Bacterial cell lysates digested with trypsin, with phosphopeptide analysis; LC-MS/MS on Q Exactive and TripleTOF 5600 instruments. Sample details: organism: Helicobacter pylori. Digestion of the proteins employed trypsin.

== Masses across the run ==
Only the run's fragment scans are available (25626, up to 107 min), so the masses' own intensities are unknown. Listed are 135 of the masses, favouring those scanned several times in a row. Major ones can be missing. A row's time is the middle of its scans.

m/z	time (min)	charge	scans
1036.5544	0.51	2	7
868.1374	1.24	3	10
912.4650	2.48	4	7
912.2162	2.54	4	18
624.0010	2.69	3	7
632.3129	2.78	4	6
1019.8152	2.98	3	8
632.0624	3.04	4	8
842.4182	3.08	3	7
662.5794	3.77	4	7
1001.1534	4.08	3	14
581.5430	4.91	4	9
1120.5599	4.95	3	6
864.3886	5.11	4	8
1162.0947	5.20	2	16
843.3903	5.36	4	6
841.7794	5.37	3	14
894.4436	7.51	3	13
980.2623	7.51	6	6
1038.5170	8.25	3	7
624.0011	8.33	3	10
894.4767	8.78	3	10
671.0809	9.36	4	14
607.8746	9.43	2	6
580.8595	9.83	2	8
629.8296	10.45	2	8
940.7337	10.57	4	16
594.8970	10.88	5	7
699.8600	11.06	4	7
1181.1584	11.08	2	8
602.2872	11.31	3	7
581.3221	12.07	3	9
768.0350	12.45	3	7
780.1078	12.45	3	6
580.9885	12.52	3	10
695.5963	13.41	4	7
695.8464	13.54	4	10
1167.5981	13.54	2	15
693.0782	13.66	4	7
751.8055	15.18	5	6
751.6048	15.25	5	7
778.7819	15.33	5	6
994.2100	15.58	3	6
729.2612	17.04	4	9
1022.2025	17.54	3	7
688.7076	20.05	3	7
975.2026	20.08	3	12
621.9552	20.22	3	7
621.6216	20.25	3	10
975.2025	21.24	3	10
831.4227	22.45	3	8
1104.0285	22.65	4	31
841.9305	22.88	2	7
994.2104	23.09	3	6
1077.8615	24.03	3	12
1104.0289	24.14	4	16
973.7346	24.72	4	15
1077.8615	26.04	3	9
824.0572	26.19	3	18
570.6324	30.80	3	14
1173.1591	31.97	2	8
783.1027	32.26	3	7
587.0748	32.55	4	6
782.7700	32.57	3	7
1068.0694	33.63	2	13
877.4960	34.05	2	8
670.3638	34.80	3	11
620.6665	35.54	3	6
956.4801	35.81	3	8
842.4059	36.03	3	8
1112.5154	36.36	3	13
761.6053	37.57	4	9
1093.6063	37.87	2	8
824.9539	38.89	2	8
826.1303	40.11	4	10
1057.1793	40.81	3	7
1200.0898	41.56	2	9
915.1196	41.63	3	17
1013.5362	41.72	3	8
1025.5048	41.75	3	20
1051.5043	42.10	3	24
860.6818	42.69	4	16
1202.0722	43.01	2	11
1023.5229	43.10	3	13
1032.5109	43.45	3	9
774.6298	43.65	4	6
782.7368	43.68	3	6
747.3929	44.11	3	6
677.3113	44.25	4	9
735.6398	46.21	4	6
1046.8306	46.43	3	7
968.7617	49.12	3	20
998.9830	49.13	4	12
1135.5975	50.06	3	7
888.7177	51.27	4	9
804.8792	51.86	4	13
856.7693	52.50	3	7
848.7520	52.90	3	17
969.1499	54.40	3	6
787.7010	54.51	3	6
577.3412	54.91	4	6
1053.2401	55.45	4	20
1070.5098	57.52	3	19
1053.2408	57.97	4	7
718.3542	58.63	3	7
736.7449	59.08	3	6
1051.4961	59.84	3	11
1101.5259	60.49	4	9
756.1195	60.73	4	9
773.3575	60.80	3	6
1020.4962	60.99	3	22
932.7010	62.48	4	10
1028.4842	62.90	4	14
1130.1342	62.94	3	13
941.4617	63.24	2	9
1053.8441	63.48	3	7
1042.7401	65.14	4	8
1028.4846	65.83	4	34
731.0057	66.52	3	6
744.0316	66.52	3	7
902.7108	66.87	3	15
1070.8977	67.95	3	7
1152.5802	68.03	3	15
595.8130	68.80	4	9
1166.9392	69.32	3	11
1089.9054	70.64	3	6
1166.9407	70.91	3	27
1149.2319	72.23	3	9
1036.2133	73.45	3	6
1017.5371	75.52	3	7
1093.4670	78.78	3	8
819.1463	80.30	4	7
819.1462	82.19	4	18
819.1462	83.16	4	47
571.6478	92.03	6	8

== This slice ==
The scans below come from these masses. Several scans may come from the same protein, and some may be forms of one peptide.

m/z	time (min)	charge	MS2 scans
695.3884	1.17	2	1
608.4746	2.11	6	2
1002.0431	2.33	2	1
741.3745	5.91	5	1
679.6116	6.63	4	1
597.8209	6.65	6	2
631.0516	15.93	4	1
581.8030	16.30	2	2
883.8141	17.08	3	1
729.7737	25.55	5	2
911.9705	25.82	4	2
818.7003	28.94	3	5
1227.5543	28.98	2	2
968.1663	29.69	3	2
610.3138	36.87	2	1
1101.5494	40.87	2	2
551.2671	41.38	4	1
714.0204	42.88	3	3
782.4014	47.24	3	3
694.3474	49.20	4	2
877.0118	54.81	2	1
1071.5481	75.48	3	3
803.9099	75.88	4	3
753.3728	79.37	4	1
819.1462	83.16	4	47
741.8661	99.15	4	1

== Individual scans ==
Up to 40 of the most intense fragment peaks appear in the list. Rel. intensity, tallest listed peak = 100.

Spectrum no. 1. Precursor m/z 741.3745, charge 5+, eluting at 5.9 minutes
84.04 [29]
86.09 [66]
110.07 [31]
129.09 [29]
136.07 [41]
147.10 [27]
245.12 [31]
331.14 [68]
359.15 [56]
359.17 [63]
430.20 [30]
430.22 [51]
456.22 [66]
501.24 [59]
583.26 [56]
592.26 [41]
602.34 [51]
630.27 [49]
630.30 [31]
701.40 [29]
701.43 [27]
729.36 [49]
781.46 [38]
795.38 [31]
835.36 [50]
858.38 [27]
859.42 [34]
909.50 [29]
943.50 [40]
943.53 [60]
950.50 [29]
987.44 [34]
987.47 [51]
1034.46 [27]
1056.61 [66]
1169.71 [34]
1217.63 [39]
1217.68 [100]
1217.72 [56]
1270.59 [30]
Matched peaks:
430.22,b3
630.30,b5
729.36,b6
950.50,y7
987.44,b8
1217.68,y10
Match: (+57.02)-IC(+57.02)VAEVEEIVPAGELDPDEIHLPGIYVQHIYK
Confidence: tentative, 40%

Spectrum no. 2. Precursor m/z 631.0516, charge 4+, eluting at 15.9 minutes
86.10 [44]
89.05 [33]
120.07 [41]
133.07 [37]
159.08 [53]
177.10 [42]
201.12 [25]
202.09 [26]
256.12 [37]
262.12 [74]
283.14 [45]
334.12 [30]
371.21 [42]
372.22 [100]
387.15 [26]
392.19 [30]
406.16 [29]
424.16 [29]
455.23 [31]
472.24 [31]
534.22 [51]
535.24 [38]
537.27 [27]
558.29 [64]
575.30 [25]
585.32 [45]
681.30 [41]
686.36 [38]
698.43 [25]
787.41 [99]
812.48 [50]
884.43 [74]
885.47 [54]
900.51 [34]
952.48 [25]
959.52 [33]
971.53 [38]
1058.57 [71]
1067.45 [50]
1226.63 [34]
Matched peaks:
86.10,immonium L/I
372.22,y3
681.30,b5
686.36,y5
787.41,y6
900.51,y7
971.53,y8
1058.57,y9
1067.45,b8
1226.63,y11
Match: SLWM(+15.99)FEEQIDPASALTQWPQK
Confidence: fairly confident, 90%

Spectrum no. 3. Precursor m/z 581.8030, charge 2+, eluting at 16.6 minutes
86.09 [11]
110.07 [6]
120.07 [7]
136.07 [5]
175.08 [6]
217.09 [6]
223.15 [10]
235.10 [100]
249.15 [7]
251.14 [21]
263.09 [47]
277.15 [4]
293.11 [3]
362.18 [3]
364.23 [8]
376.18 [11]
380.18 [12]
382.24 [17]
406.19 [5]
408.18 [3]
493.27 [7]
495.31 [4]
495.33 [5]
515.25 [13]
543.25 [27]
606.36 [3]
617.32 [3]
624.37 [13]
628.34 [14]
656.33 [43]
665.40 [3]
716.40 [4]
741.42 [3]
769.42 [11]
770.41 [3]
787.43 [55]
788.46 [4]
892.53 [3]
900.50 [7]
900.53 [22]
Matched peaks:
376.18,b3
493.27,internal-ELHI
495.33,y4
543.25,internal-YELH
606.36,y5-H2O
624.37,y5
769.42,y6-H2O
787.43,y6
900.53,y7
Match: DFLYELHII
Confidence: confident, 99%

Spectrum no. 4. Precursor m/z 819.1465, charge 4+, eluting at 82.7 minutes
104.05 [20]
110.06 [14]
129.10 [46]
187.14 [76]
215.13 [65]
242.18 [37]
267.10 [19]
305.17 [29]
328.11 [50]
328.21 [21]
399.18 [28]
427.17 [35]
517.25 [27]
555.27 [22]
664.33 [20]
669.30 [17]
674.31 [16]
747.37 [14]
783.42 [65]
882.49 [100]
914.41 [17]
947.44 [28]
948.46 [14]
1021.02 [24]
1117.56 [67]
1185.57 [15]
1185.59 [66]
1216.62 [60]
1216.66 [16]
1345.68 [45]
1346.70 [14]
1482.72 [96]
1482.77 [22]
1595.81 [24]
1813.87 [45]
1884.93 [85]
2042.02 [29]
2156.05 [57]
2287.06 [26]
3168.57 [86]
Matched peaks: nothing assigned
Match: unidentified

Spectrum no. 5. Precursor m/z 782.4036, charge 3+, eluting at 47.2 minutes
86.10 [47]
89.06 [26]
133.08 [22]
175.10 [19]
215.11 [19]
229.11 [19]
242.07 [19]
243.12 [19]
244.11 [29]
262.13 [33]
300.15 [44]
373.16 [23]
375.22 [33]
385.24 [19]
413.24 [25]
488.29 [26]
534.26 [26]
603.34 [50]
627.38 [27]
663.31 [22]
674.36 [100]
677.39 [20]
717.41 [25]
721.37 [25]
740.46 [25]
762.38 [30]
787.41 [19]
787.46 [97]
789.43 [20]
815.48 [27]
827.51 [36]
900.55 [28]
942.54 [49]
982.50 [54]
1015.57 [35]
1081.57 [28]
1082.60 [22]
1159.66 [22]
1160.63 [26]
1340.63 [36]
Matched peaks:
86.10,immonium L/I
375.22,y3
413.24,internal-DLLA
603.34,y5
674.36,y6
787.46,y7
900.55,y8
1015.57,y9
Match: (+57.02)-IQLDMVSWGVGSDLLADIIDK
Confidence: doubtful, 30%

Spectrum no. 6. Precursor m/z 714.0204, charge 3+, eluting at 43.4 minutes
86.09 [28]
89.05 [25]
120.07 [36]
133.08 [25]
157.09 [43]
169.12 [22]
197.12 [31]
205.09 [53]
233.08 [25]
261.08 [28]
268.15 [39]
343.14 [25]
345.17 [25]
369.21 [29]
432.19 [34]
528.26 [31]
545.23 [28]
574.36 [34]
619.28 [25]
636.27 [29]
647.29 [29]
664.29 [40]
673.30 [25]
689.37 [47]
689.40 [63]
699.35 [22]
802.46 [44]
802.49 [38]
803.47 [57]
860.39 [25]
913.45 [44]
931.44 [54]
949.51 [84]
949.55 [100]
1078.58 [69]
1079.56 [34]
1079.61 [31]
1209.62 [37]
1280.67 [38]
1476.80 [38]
Matched peaks:
574.36,y5
664.29,b7
802.46,y7
913.45,b10-H2O
931.44,b10
949.55,y8
1078.58,y9
1209.62,y10
1280.67,y11
1476.80,y13
Match: TMSSGVTPVAMEFLDNLSIK
Confidence: fairly confident, 90%

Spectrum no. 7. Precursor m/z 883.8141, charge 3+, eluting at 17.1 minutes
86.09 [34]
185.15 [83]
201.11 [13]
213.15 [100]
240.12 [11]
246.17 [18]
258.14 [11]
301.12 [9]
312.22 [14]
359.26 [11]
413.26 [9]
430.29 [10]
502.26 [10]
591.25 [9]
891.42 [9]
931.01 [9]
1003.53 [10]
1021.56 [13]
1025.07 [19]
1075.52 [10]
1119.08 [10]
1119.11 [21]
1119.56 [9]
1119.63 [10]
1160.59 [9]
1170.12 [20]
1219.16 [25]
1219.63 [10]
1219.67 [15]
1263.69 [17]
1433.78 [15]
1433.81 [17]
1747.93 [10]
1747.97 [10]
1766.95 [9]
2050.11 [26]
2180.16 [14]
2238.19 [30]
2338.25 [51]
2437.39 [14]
Matched peaks:
359.26,y3
931.01,y17 2+
1003.53,y9-H2O
1021.56,y9
1025.07,y19 2+
1119.08,y21 2+
1160.59,y22-H2O 2+
1219.16,y23 2+
1263.69,y11
1433.81,y13
1747.97,y16
2180.16,y20
2338.25,y22
Match: IVVTGMGMINSLGLNKEDSFLAIVK
Confidence: fairly confident, 90%

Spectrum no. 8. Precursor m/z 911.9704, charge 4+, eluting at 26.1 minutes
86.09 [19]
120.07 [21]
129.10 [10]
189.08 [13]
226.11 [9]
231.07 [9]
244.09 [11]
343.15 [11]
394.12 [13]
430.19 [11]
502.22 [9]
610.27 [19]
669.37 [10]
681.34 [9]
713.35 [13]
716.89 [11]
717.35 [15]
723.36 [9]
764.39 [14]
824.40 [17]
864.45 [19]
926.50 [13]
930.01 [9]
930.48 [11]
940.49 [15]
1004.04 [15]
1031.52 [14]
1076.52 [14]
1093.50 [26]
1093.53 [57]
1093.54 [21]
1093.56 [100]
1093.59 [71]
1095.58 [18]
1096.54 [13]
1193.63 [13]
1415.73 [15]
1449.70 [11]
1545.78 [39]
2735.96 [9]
Matched peaks:
86.09,immonium L/I
669.37,b18 3+
681.34,b12 2+
723.36,y6
764.39,b14-H2O 2+
824.40,y7
864.45,b16-H2O 2+
930.01,b17 2+
1076.52,y10-NH3
1093.56,y10
1415.73,y27 2+
1545.78,b14
Match: KPSINKFDTDSQAIISLFVSSSSVPATTLNDYAK
Confidence: tentative, 60%

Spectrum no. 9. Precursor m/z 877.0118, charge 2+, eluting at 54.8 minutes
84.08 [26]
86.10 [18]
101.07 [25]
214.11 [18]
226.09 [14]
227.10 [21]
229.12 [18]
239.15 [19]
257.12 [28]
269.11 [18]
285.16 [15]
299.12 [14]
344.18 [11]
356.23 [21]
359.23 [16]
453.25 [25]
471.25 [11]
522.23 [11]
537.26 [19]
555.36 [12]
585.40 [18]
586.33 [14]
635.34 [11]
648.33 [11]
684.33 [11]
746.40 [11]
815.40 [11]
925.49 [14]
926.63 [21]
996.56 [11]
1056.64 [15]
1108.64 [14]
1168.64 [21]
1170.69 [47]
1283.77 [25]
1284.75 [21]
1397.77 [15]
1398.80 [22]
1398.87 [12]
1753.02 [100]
Matched peaks:
86.10,immonium L/I
239.15,b3-H2O
285.16,internal-AVN
356.23,b4
453.25,b5-NH3
471.25,internal-IDEI
585.40,y5
1168.64,b11
1170.69,y10
1283.77,y11
1397.77,y12
1753.02,p
Match: KGAVNIDEILDLLAIR
Confidence: fairly confident, 90%

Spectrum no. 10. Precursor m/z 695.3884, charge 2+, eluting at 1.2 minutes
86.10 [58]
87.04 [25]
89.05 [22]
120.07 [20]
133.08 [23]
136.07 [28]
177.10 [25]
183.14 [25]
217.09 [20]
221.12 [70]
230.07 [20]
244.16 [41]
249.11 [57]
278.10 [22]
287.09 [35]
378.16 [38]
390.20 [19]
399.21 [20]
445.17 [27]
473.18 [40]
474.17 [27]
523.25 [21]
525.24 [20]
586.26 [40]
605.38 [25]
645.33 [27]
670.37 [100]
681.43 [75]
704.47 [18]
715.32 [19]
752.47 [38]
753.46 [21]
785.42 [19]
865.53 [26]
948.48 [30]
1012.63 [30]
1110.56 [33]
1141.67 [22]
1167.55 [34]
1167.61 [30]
Matched peaks:
86.10,immonium L/I
525.24,b4
681.43,y6
752.47,y7
1012.63,y9
1141.67,y10
Match: TFEFLAPLLNPK
Confidence: fairly confident, 90%

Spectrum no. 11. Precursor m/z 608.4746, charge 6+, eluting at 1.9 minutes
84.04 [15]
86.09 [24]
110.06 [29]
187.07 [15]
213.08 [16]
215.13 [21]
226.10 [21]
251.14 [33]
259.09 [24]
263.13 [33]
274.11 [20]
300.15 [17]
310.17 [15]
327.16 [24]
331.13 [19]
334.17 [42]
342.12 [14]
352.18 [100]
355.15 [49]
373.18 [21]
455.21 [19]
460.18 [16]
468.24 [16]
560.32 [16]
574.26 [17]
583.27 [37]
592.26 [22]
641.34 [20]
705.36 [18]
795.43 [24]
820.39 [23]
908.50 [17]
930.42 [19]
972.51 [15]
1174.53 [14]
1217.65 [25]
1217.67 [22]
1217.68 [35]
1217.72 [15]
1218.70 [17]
Matched peaks:
310.17,y2
560.32,y4
641.34,y16 3+
930.42,b8
1217.67,y10
Match: IC(+57.02)VAEVEEIVPAGELDPDEIHLPGIYVQHIYK
Confidence: tentative, 60%

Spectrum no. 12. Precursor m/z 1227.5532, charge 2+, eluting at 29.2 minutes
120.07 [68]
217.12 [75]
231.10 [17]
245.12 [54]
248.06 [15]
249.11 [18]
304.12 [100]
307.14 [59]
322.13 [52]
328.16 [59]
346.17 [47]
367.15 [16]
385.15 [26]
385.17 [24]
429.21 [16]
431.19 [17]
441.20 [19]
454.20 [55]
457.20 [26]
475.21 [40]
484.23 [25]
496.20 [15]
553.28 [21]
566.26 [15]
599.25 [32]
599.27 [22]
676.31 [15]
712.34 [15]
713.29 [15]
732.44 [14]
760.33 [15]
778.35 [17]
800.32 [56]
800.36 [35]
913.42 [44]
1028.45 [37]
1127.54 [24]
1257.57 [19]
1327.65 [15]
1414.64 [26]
Matched peaks:
553.28,y4
566.26,b5
913.42,y7
1028.45,y8
1127.54,y9
1414.64,y12
Match: SSFFPFTEPSAEVDISC(+57.02)VFC(+57.02)K
Confidence: fairly confident, 90%

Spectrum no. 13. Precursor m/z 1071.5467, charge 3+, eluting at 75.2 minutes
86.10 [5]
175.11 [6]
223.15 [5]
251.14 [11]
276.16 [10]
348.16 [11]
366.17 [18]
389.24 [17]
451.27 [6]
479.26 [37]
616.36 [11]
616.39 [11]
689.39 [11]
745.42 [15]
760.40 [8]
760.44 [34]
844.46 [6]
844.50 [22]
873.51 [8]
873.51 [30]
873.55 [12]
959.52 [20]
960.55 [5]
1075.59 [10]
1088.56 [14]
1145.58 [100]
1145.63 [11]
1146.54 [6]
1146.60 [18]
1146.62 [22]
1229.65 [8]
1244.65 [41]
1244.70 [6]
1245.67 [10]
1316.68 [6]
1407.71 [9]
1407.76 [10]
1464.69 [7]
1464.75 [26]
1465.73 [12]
Matched peaks:
86.10,immonium L/I
366.17,b3
389.24,y3
479.26,b4
616.39,y5
689.39,b6
745.42,y6
760.44,b7
844.50,y7
873.51,b8
959.52,y8
960.55,b9
1075.59,b10
1088.56,y9
1145.58,y10
1146.62,b11
1229.65,b12-H2O
1244.65,y11
1316.68,b13-H2O
1407.71,y12
1464.75,y13
Match: HLDIPIAISDATSLTEAGYVGEDVENILTR
Confidence: confident, 99%

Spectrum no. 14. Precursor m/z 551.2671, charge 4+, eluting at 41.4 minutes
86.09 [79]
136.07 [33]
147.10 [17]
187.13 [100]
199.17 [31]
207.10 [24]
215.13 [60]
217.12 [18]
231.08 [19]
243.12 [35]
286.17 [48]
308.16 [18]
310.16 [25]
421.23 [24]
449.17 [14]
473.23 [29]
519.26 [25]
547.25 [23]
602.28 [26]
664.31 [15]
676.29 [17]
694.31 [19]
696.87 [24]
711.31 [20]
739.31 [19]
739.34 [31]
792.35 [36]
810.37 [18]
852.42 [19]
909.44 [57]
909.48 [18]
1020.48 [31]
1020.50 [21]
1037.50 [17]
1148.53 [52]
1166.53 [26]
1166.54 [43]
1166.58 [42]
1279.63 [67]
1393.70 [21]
Matched peaks:
473.23,y3
519.26,y8 2+
602.28,y4
696.87,y11 2+
739.34,y5
792.35,b7-H2O
810.37,b7
852.42,y6
909.44,y7
1020.48,y8-NH3
1037.50,y8
1148.53,y9-H2O
1166.54,y9
1279.63,y10
Match: TLAYMTELIEQGIHEYYK
Confidence: tentative, 50%
Alternative assignments: TLAYMTEIIEQGIHEYYK (tentative, 50%)

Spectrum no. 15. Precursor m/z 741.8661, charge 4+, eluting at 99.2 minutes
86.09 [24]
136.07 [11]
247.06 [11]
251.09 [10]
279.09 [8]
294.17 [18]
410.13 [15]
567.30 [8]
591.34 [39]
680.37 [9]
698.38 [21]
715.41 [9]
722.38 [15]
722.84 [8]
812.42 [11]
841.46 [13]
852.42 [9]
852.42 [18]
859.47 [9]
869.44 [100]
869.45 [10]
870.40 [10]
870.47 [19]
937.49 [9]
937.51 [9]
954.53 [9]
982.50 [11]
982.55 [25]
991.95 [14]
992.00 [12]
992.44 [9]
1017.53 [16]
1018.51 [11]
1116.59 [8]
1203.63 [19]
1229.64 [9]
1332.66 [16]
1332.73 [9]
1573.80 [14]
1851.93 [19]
Matched peaks:
86.09,immonium L/I
591.34,y5
680.37,b6-H2O
698.38,b6
722.38,y6
812.42,b7
852.42,b8-NH3
859.47,y7
869.45,b8
991.95,y17 2+
1017.53,y9
1116.59,y10
1203.63,y11
1332.66,y12
1573.80,y14
1851.93,y16
Match: ELRDALNGIMDYLQESVGTHMPSIFK
Confidence: confident, 99%

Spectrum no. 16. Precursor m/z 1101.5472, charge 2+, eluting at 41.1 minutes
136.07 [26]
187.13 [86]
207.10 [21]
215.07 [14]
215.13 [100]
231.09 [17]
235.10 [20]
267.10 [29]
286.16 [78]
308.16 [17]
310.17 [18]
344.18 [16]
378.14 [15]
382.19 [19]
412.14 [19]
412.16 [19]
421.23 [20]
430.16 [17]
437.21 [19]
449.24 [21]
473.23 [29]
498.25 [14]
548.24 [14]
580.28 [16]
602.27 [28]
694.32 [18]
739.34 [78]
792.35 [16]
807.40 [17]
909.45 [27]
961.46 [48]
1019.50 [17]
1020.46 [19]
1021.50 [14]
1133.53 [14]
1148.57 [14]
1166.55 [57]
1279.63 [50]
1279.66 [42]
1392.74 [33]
Matched peaks:
449.24,b4
580.28,b5
602.27,y4
739.34,y5
792.35,b7-H2O
909.45,y7
1019.50,y8-H2O
1166.55,y9
1279.63,y10
Match: TLAYMTELIEQGIHEYYK
Confidence: tentative, 45%
Alternative assignments: TLAYMTEIIEQGIHEYYK (tentative, 45%)

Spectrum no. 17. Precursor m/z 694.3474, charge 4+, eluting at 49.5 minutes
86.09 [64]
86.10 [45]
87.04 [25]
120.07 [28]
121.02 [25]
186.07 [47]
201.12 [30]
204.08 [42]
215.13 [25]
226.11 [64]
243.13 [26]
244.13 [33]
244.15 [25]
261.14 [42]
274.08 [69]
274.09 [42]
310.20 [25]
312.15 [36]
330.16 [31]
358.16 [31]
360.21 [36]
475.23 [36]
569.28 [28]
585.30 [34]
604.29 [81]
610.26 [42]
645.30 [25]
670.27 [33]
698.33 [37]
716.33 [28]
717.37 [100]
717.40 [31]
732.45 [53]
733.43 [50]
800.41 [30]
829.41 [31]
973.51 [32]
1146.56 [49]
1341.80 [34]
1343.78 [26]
Matched peaks:
86.10,immonium L/I
244.13,y2-NH3
569.28,b6-H2O
604.29,y5
698.33,b7-H2O
716.33,b7
717.37,y6
1146.56,y10
Match: IASDSLEISQEIDKVSNDILEDVNK
Confidence: tentative, 60%

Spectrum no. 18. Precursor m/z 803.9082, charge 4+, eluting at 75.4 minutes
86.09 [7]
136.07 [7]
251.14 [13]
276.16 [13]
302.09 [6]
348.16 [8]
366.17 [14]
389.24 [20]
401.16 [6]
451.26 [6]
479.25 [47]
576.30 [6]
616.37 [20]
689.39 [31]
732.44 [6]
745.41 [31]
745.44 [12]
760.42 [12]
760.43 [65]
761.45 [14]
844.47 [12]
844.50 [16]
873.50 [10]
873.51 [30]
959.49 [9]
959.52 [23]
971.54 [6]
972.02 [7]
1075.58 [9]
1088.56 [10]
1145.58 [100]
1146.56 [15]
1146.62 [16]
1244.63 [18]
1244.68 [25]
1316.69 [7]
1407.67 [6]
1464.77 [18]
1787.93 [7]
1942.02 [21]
Same neutral mass as scan 13, in a different charge state and at about the same time. The peaks in common include that scan's b11, y5, y6, y7, y8, y9, y10 and y11.
Matched peaks:
348.16,b3-H2O
366.17,b3
479.25,b4
616.37,y5
689.39,b6
732.44,a7
745.41,y6
760.43,b7
844.50,y7
873.51,b8
959.52,y8
1075.58,b10
1088.56,y9
1145.58,y10
1146.62,b11
1244.63,y11
1316.69,b13-H2O
1787.93,b18-H2O
Match: HLDIPIAISDATSLTEAGYVGEDVENILTR
Confidence: fairly confident, 90%

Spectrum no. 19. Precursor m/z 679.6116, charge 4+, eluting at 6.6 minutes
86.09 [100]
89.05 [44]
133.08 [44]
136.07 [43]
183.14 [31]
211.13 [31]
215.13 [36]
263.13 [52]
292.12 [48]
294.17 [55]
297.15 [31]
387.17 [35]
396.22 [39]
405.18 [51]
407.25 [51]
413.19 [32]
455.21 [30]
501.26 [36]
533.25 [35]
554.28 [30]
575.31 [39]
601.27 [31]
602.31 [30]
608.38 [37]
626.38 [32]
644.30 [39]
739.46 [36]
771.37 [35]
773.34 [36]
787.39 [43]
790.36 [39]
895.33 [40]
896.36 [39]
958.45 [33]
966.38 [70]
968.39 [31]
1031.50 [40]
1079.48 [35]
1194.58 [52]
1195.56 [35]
Matched peaks:
387.17,y6-NH3 2+
533.25,y4
608.38,b7-H2O
626.38,b7
644.30,y5-H2O
739.46,b8
773.34,y6-NH3
790.36,y6
1031.50,y8
1194.58,y9
Match: VVGGISLLVN(+0.98)GSPITLYQIQEEQEK
Confidence: leaning, 75%
Alternative assignments: VVGGISLLVNGSPITLYQIQEEQEK with an M+1 precursor (doubtful, 10%)

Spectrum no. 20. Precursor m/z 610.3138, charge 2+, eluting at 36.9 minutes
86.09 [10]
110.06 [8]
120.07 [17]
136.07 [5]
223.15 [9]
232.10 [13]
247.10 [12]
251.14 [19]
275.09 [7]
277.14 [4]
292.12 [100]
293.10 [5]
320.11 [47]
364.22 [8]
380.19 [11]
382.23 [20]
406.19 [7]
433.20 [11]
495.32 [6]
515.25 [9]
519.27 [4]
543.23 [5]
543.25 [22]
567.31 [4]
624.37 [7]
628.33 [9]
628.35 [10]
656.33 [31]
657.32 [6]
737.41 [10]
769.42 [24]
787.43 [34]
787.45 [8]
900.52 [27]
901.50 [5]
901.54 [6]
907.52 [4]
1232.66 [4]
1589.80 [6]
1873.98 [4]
Compared with scan 3, the neutral mass is about 57.02 Da heavier. Recurring here: scan 3's y4, y5, y6 and y7. Moved by the same mass: scan 3's b3 to 433.20.
Matched peaks:
320.11,b2
382.23,y3
433.20,b3
495.32,y4
624.37,y5
769.42,y6-H2O
787.43,y6
900.52,y7
Match: (+57.02)-DFLYELHII
Confidence: tentative, 60%
Alternative assignments: D(+57.02)FLYELHII (doubtful, 10%)

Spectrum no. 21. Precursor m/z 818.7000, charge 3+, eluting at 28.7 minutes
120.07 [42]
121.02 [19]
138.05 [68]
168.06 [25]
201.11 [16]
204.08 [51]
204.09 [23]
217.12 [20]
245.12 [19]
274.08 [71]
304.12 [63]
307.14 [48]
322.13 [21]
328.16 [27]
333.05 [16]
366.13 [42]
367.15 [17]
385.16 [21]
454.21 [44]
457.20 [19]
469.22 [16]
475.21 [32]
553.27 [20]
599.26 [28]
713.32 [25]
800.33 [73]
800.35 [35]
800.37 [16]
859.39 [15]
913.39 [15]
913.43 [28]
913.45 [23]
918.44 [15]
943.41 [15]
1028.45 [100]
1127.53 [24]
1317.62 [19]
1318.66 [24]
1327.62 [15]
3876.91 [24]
Same neutral mass as scan 12, at another charge. Recurring here: that scan's y7, y8 and y9.
Matched peaks:
322.13,b3
454.21,y3
469.22,b4
713.32,b6
800.35,y6
913.43,y7
943.41,b8
1028.45,y8
1127.53,y9
1327.62,y11
Match: SSFFPFTEPSAEVDISC(+57.02)VFC(+57.02)K
Confidence: confident, 99%

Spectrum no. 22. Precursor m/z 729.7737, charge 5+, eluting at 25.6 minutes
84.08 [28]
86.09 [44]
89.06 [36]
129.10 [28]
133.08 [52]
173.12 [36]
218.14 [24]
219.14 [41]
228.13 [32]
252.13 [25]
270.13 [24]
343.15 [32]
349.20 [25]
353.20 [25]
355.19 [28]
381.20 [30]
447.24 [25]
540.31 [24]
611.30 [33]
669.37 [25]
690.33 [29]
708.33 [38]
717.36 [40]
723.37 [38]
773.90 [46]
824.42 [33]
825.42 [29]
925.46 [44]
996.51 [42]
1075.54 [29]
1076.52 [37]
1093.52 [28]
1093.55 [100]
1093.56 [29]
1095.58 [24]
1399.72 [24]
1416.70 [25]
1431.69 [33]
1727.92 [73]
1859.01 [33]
Matched peaks:
540.31,b5
669.37,b18 3+
708.33,b13-NH3 2+
723.37,y6
824.42,y7
925.46,y8
996.51,y9
1075.54,y10-H2O
1076.52,y10-NH3
1093.55,y10
1727.92,b16-H2O
1859.01,b17
Match: KPSINKFDTDSQAIISLFVSSSSVPATTLNDYAK
Confidence: tentative, 60%

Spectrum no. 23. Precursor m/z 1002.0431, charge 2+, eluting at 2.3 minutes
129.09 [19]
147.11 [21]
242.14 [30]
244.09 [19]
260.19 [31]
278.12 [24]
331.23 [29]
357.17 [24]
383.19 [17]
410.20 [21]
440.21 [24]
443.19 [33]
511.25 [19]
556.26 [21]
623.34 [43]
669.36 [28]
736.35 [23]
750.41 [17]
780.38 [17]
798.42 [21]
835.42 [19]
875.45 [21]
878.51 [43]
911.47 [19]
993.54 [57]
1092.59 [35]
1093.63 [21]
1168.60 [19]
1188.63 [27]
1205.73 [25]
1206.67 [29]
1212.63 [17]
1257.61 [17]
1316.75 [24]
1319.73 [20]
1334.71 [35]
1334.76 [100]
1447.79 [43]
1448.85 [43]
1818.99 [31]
Matched peaks:
244.09,internal-NE
331.23,y3
357.17,internal-NEI
410.20,b5-NH3
623.34,y5
669.36,b7
780.38,b8-H2O
878.51,y7
911.47,b9
993.54,y8
1092.59,y9
1334.76,y11
1447.79,y12
1818.99,y16
Match: IAGANEIEIVDRVYEALK
Confidence: fairly confident, 90%

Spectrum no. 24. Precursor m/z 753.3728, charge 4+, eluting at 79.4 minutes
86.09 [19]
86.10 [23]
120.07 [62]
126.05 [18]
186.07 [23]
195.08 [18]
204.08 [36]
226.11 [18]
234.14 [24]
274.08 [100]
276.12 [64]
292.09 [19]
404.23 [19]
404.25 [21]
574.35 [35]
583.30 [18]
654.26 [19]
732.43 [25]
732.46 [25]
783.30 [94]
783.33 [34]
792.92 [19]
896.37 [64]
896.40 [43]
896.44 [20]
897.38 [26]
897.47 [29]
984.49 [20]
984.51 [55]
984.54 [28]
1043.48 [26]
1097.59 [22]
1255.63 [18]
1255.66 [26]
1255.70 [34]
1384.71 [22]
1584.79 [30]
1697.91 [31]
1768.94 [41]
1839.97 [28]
Matched peaks:
86.10,immonium L/I
404.25,y4
574.35,y6
654.26,b6
783.30,b7
792.92,y16 2+
896.40,b8
897.47,y9
984.51,y10
1043.48,b9
1097.59,y11
1255.66,y13
1384.71,y14
1584.79,y16
1697.91,y17
1768.94,y18
1839.97,y19
Match: GHQAMEEIFQAAISLEGTLSGEHGIGLSK
Confidence: confident, 99%

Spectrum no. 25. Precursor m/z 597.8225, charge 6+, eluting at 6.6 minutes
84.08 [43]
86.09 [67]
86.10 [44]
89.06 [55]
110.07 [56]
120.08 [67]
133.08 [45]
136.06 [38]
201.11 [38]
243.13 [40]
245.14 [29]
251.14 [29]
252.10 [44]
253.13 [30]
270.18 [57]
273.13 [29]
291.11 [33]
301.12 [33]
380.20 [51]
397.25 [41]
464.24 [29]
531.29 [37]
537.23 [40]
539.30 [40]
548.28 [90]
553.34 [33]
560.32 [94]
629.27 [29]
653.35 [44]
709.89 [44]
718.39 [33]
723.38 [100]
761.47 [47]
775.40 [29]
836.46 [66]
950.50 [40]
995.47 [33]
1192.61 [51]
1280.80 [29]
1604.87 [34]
Matched peaks:
86.10,immonium L/I
120.08,immonium F
397.25,y3
464.24,y12 3+
537.23,b5
548.28,b10 2+
560.32,y4
653.35,b12 2+
709.89,b13 2+
723.38,y5
836.46,y6
950.50,y7
1192.61,b11
Match: HNGVEFGVRVPLLINKFLSAGPNATNLYYHLK
Confidence: fairly confident, 90%

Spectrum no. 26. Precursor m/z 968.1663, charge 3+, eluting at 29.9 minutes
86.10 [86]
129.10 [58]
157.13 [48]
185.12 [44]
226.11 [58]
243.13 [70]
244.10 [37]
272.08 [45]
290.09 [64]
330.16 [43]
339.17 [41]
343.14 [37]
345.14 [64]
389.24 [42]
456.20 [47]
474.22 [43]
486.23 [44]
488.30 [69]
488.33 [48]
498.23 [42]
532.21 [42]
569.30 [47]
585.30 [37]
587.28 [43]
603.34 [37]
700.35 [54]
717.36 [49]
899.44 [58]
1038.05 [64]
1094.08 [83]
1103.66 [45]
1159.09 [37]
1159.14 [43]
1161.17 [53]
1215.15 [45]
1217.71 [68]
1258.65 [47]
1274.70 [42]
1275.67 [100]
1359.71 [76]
Matched peaks:
86.10,immonium L/I
474.22,b5
569.30,b6-H2O
585.30,y10-H2O 2+
603.34,y5
1094.08,y19 2+
1215.15,y21 2+
1258.65,y22 2+
1359.71,y24 2+
Match: IASDSLEISQEIDKVSNDILEDVNKK
Confidence: tentative, 60%

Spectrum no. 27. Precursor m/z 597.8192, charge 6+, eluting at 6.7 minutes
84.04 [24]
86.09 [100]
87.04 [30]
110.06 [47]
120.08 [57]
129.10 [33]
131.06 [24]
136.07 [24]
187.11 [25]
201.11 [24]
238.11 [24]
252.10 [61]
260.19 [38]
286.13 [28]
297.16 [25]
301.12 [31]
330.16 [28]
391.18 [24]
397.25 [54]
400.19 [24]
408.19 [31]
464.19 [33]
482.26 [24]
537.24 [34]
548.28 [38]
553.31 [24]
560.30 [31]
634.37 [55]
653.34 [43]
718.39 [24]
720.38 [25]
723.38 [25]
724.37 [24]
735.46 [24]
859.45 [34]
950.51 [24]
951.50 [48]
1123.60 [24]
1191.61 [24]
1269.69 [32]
The same precursor as scan 25 and at about the same time. Recurring here: that scan's b5, b10 2+, b12 2+, y3, y5 and y7.
Matched peaks:
84.04,immonium E-H2O
252.10,b2
397.25,y3
408.19,b4
537.24,b5
548.28,b10 2+
653.34,b12 2+
723.38,y5
950.51,y7
Match: HNGVEFGVRVPLLINKFLSAGPNATNLYYHLK
Confidence: tentative, 60%

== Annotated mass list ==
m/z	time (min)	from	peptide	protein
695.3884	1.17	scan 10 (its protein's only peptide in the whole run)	TFEFLAPLLNPK	Lipopolysaccharide biosynthesis protein (A0A238GTP8) (rests on one peptide)
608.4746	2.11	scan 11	IC(+57.02)VAEVEEIVPAGELDPDEIHLPGIYVQHIYK (uncertain)	scoA, if the peptide is right
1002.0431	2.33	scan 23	IAGANEIEIVDRVYEALK	Acriflavin resistance protein (A0AAX0RJK8)
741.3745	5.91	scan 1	(+57.02)-IC(+57.02)VAEVEEIVPAGELDPDEIHLPGIYVQHIYK (only a guess)	scoA, if the peptide is right
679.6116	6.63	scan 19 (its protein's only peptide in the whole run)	VVGGISLLVN(+0.98)GSPITLYQIQEEQEK (uncertain)	SurA protein (A0A7K1P1R7) (rests on one peptide)
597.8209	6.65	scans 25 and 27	HNGVEFGVRVPLLINKFLSAGPNATNLYYHLK	hopE
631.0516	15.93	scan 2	SLWM(+15.99)FEEQIDPASALTQWPQK	4Fe-4S binding protein (A0AAE7TRJ9)
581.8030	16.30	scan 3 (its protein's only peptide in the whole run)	DFLYELHII	HP0268 domain-containing protein (A0A024C420) (rests on one peptide)
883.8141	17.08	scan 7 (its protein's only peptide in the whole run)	IVVTGMGMINSLGLNKEDSFLAIVK	a variant or close relative of 3-oxoacyl-[acyl-carrier-protein] synthase 2 (A0A2Z2P6C6) (rests on one peptide)
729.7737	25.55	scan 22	KPSINKFDTDSQAIISLFVSSSSVPATTLNDYAK (uncertain)	Acriflavin resistance protein (A0AAX0RJK8), if the peptide is right
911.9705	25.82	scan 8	KPSINKFDTDSQAIISLFVSSSSVPATTLNDYAK (uncertain)	Acriflavin resistance protein (A0AAX0RJK8), if the peptide is right
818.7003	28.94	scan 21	SSFFPFTEPSAEVDISC(+57.02)VFC(+57.02)K	pheS
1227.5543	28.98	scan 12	SSFFPFTEPSAEVDISC(+57.02)VFC(+57.02)K	pheS
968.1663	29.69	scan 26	IASDSLEISQEIDKVSNDILEDVNKK (uncertain)	tlpA, if the peptide is right
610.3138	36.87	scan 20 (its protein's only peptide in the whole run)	(+57.02)-DFLYELHII (uncertain)	HP0268 domain-containing protein (A0A024C420), if the peptide is right (rests on one peptide)
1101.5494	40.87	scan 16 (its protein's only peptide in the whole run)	TLAYMTELIEQGIHEYYK (I or L uncertain)	tlpB (rests on one peptide)
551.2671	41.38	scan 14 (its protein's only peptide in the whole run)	TLAYMTELIEQGIHEYYK (I or L uncertain)	tlpB (rests on one peptide)
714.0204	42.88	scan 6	TMSSGVTPVAMEFLDNLSIK	glcD
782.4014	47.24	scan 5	(+57.02)-IQLDMVSWGVGSDLLADIIDK (only a guess)	hopE, if the peptide is right
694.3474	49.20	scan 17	IASDSLEISQEIDKVSNDILEDVNK (uncertain)	tlpA, if the peptide is right
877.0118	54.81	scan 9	KGAVNIDEILDLLAIR	RelA/SpoT family protein (A0A7K1P1Q0)
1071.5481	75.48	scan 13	HLDIPIAISDATSLTEAGYVGEDVENILTR	clpX
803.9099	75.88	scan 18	HLDIPIAISDATSLTEAGYVGEDVENILTR	clpX
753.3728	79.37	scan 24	GHQAMEEIFQAAISLEGTLSGEHGIGLSK	glcD
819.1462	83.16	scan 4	unlabelled	-
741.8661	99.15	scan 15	ELRDALNGIMDYLQESVGTHMPSIFK	tlpA

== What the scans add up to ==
- Scans 6 and 24: 2 peptides of Glycolate oxidase subunit GlcD (glcD, A0ABD7CBK1). These scans cover residues 240-259 and 395-423 of its 459 residues.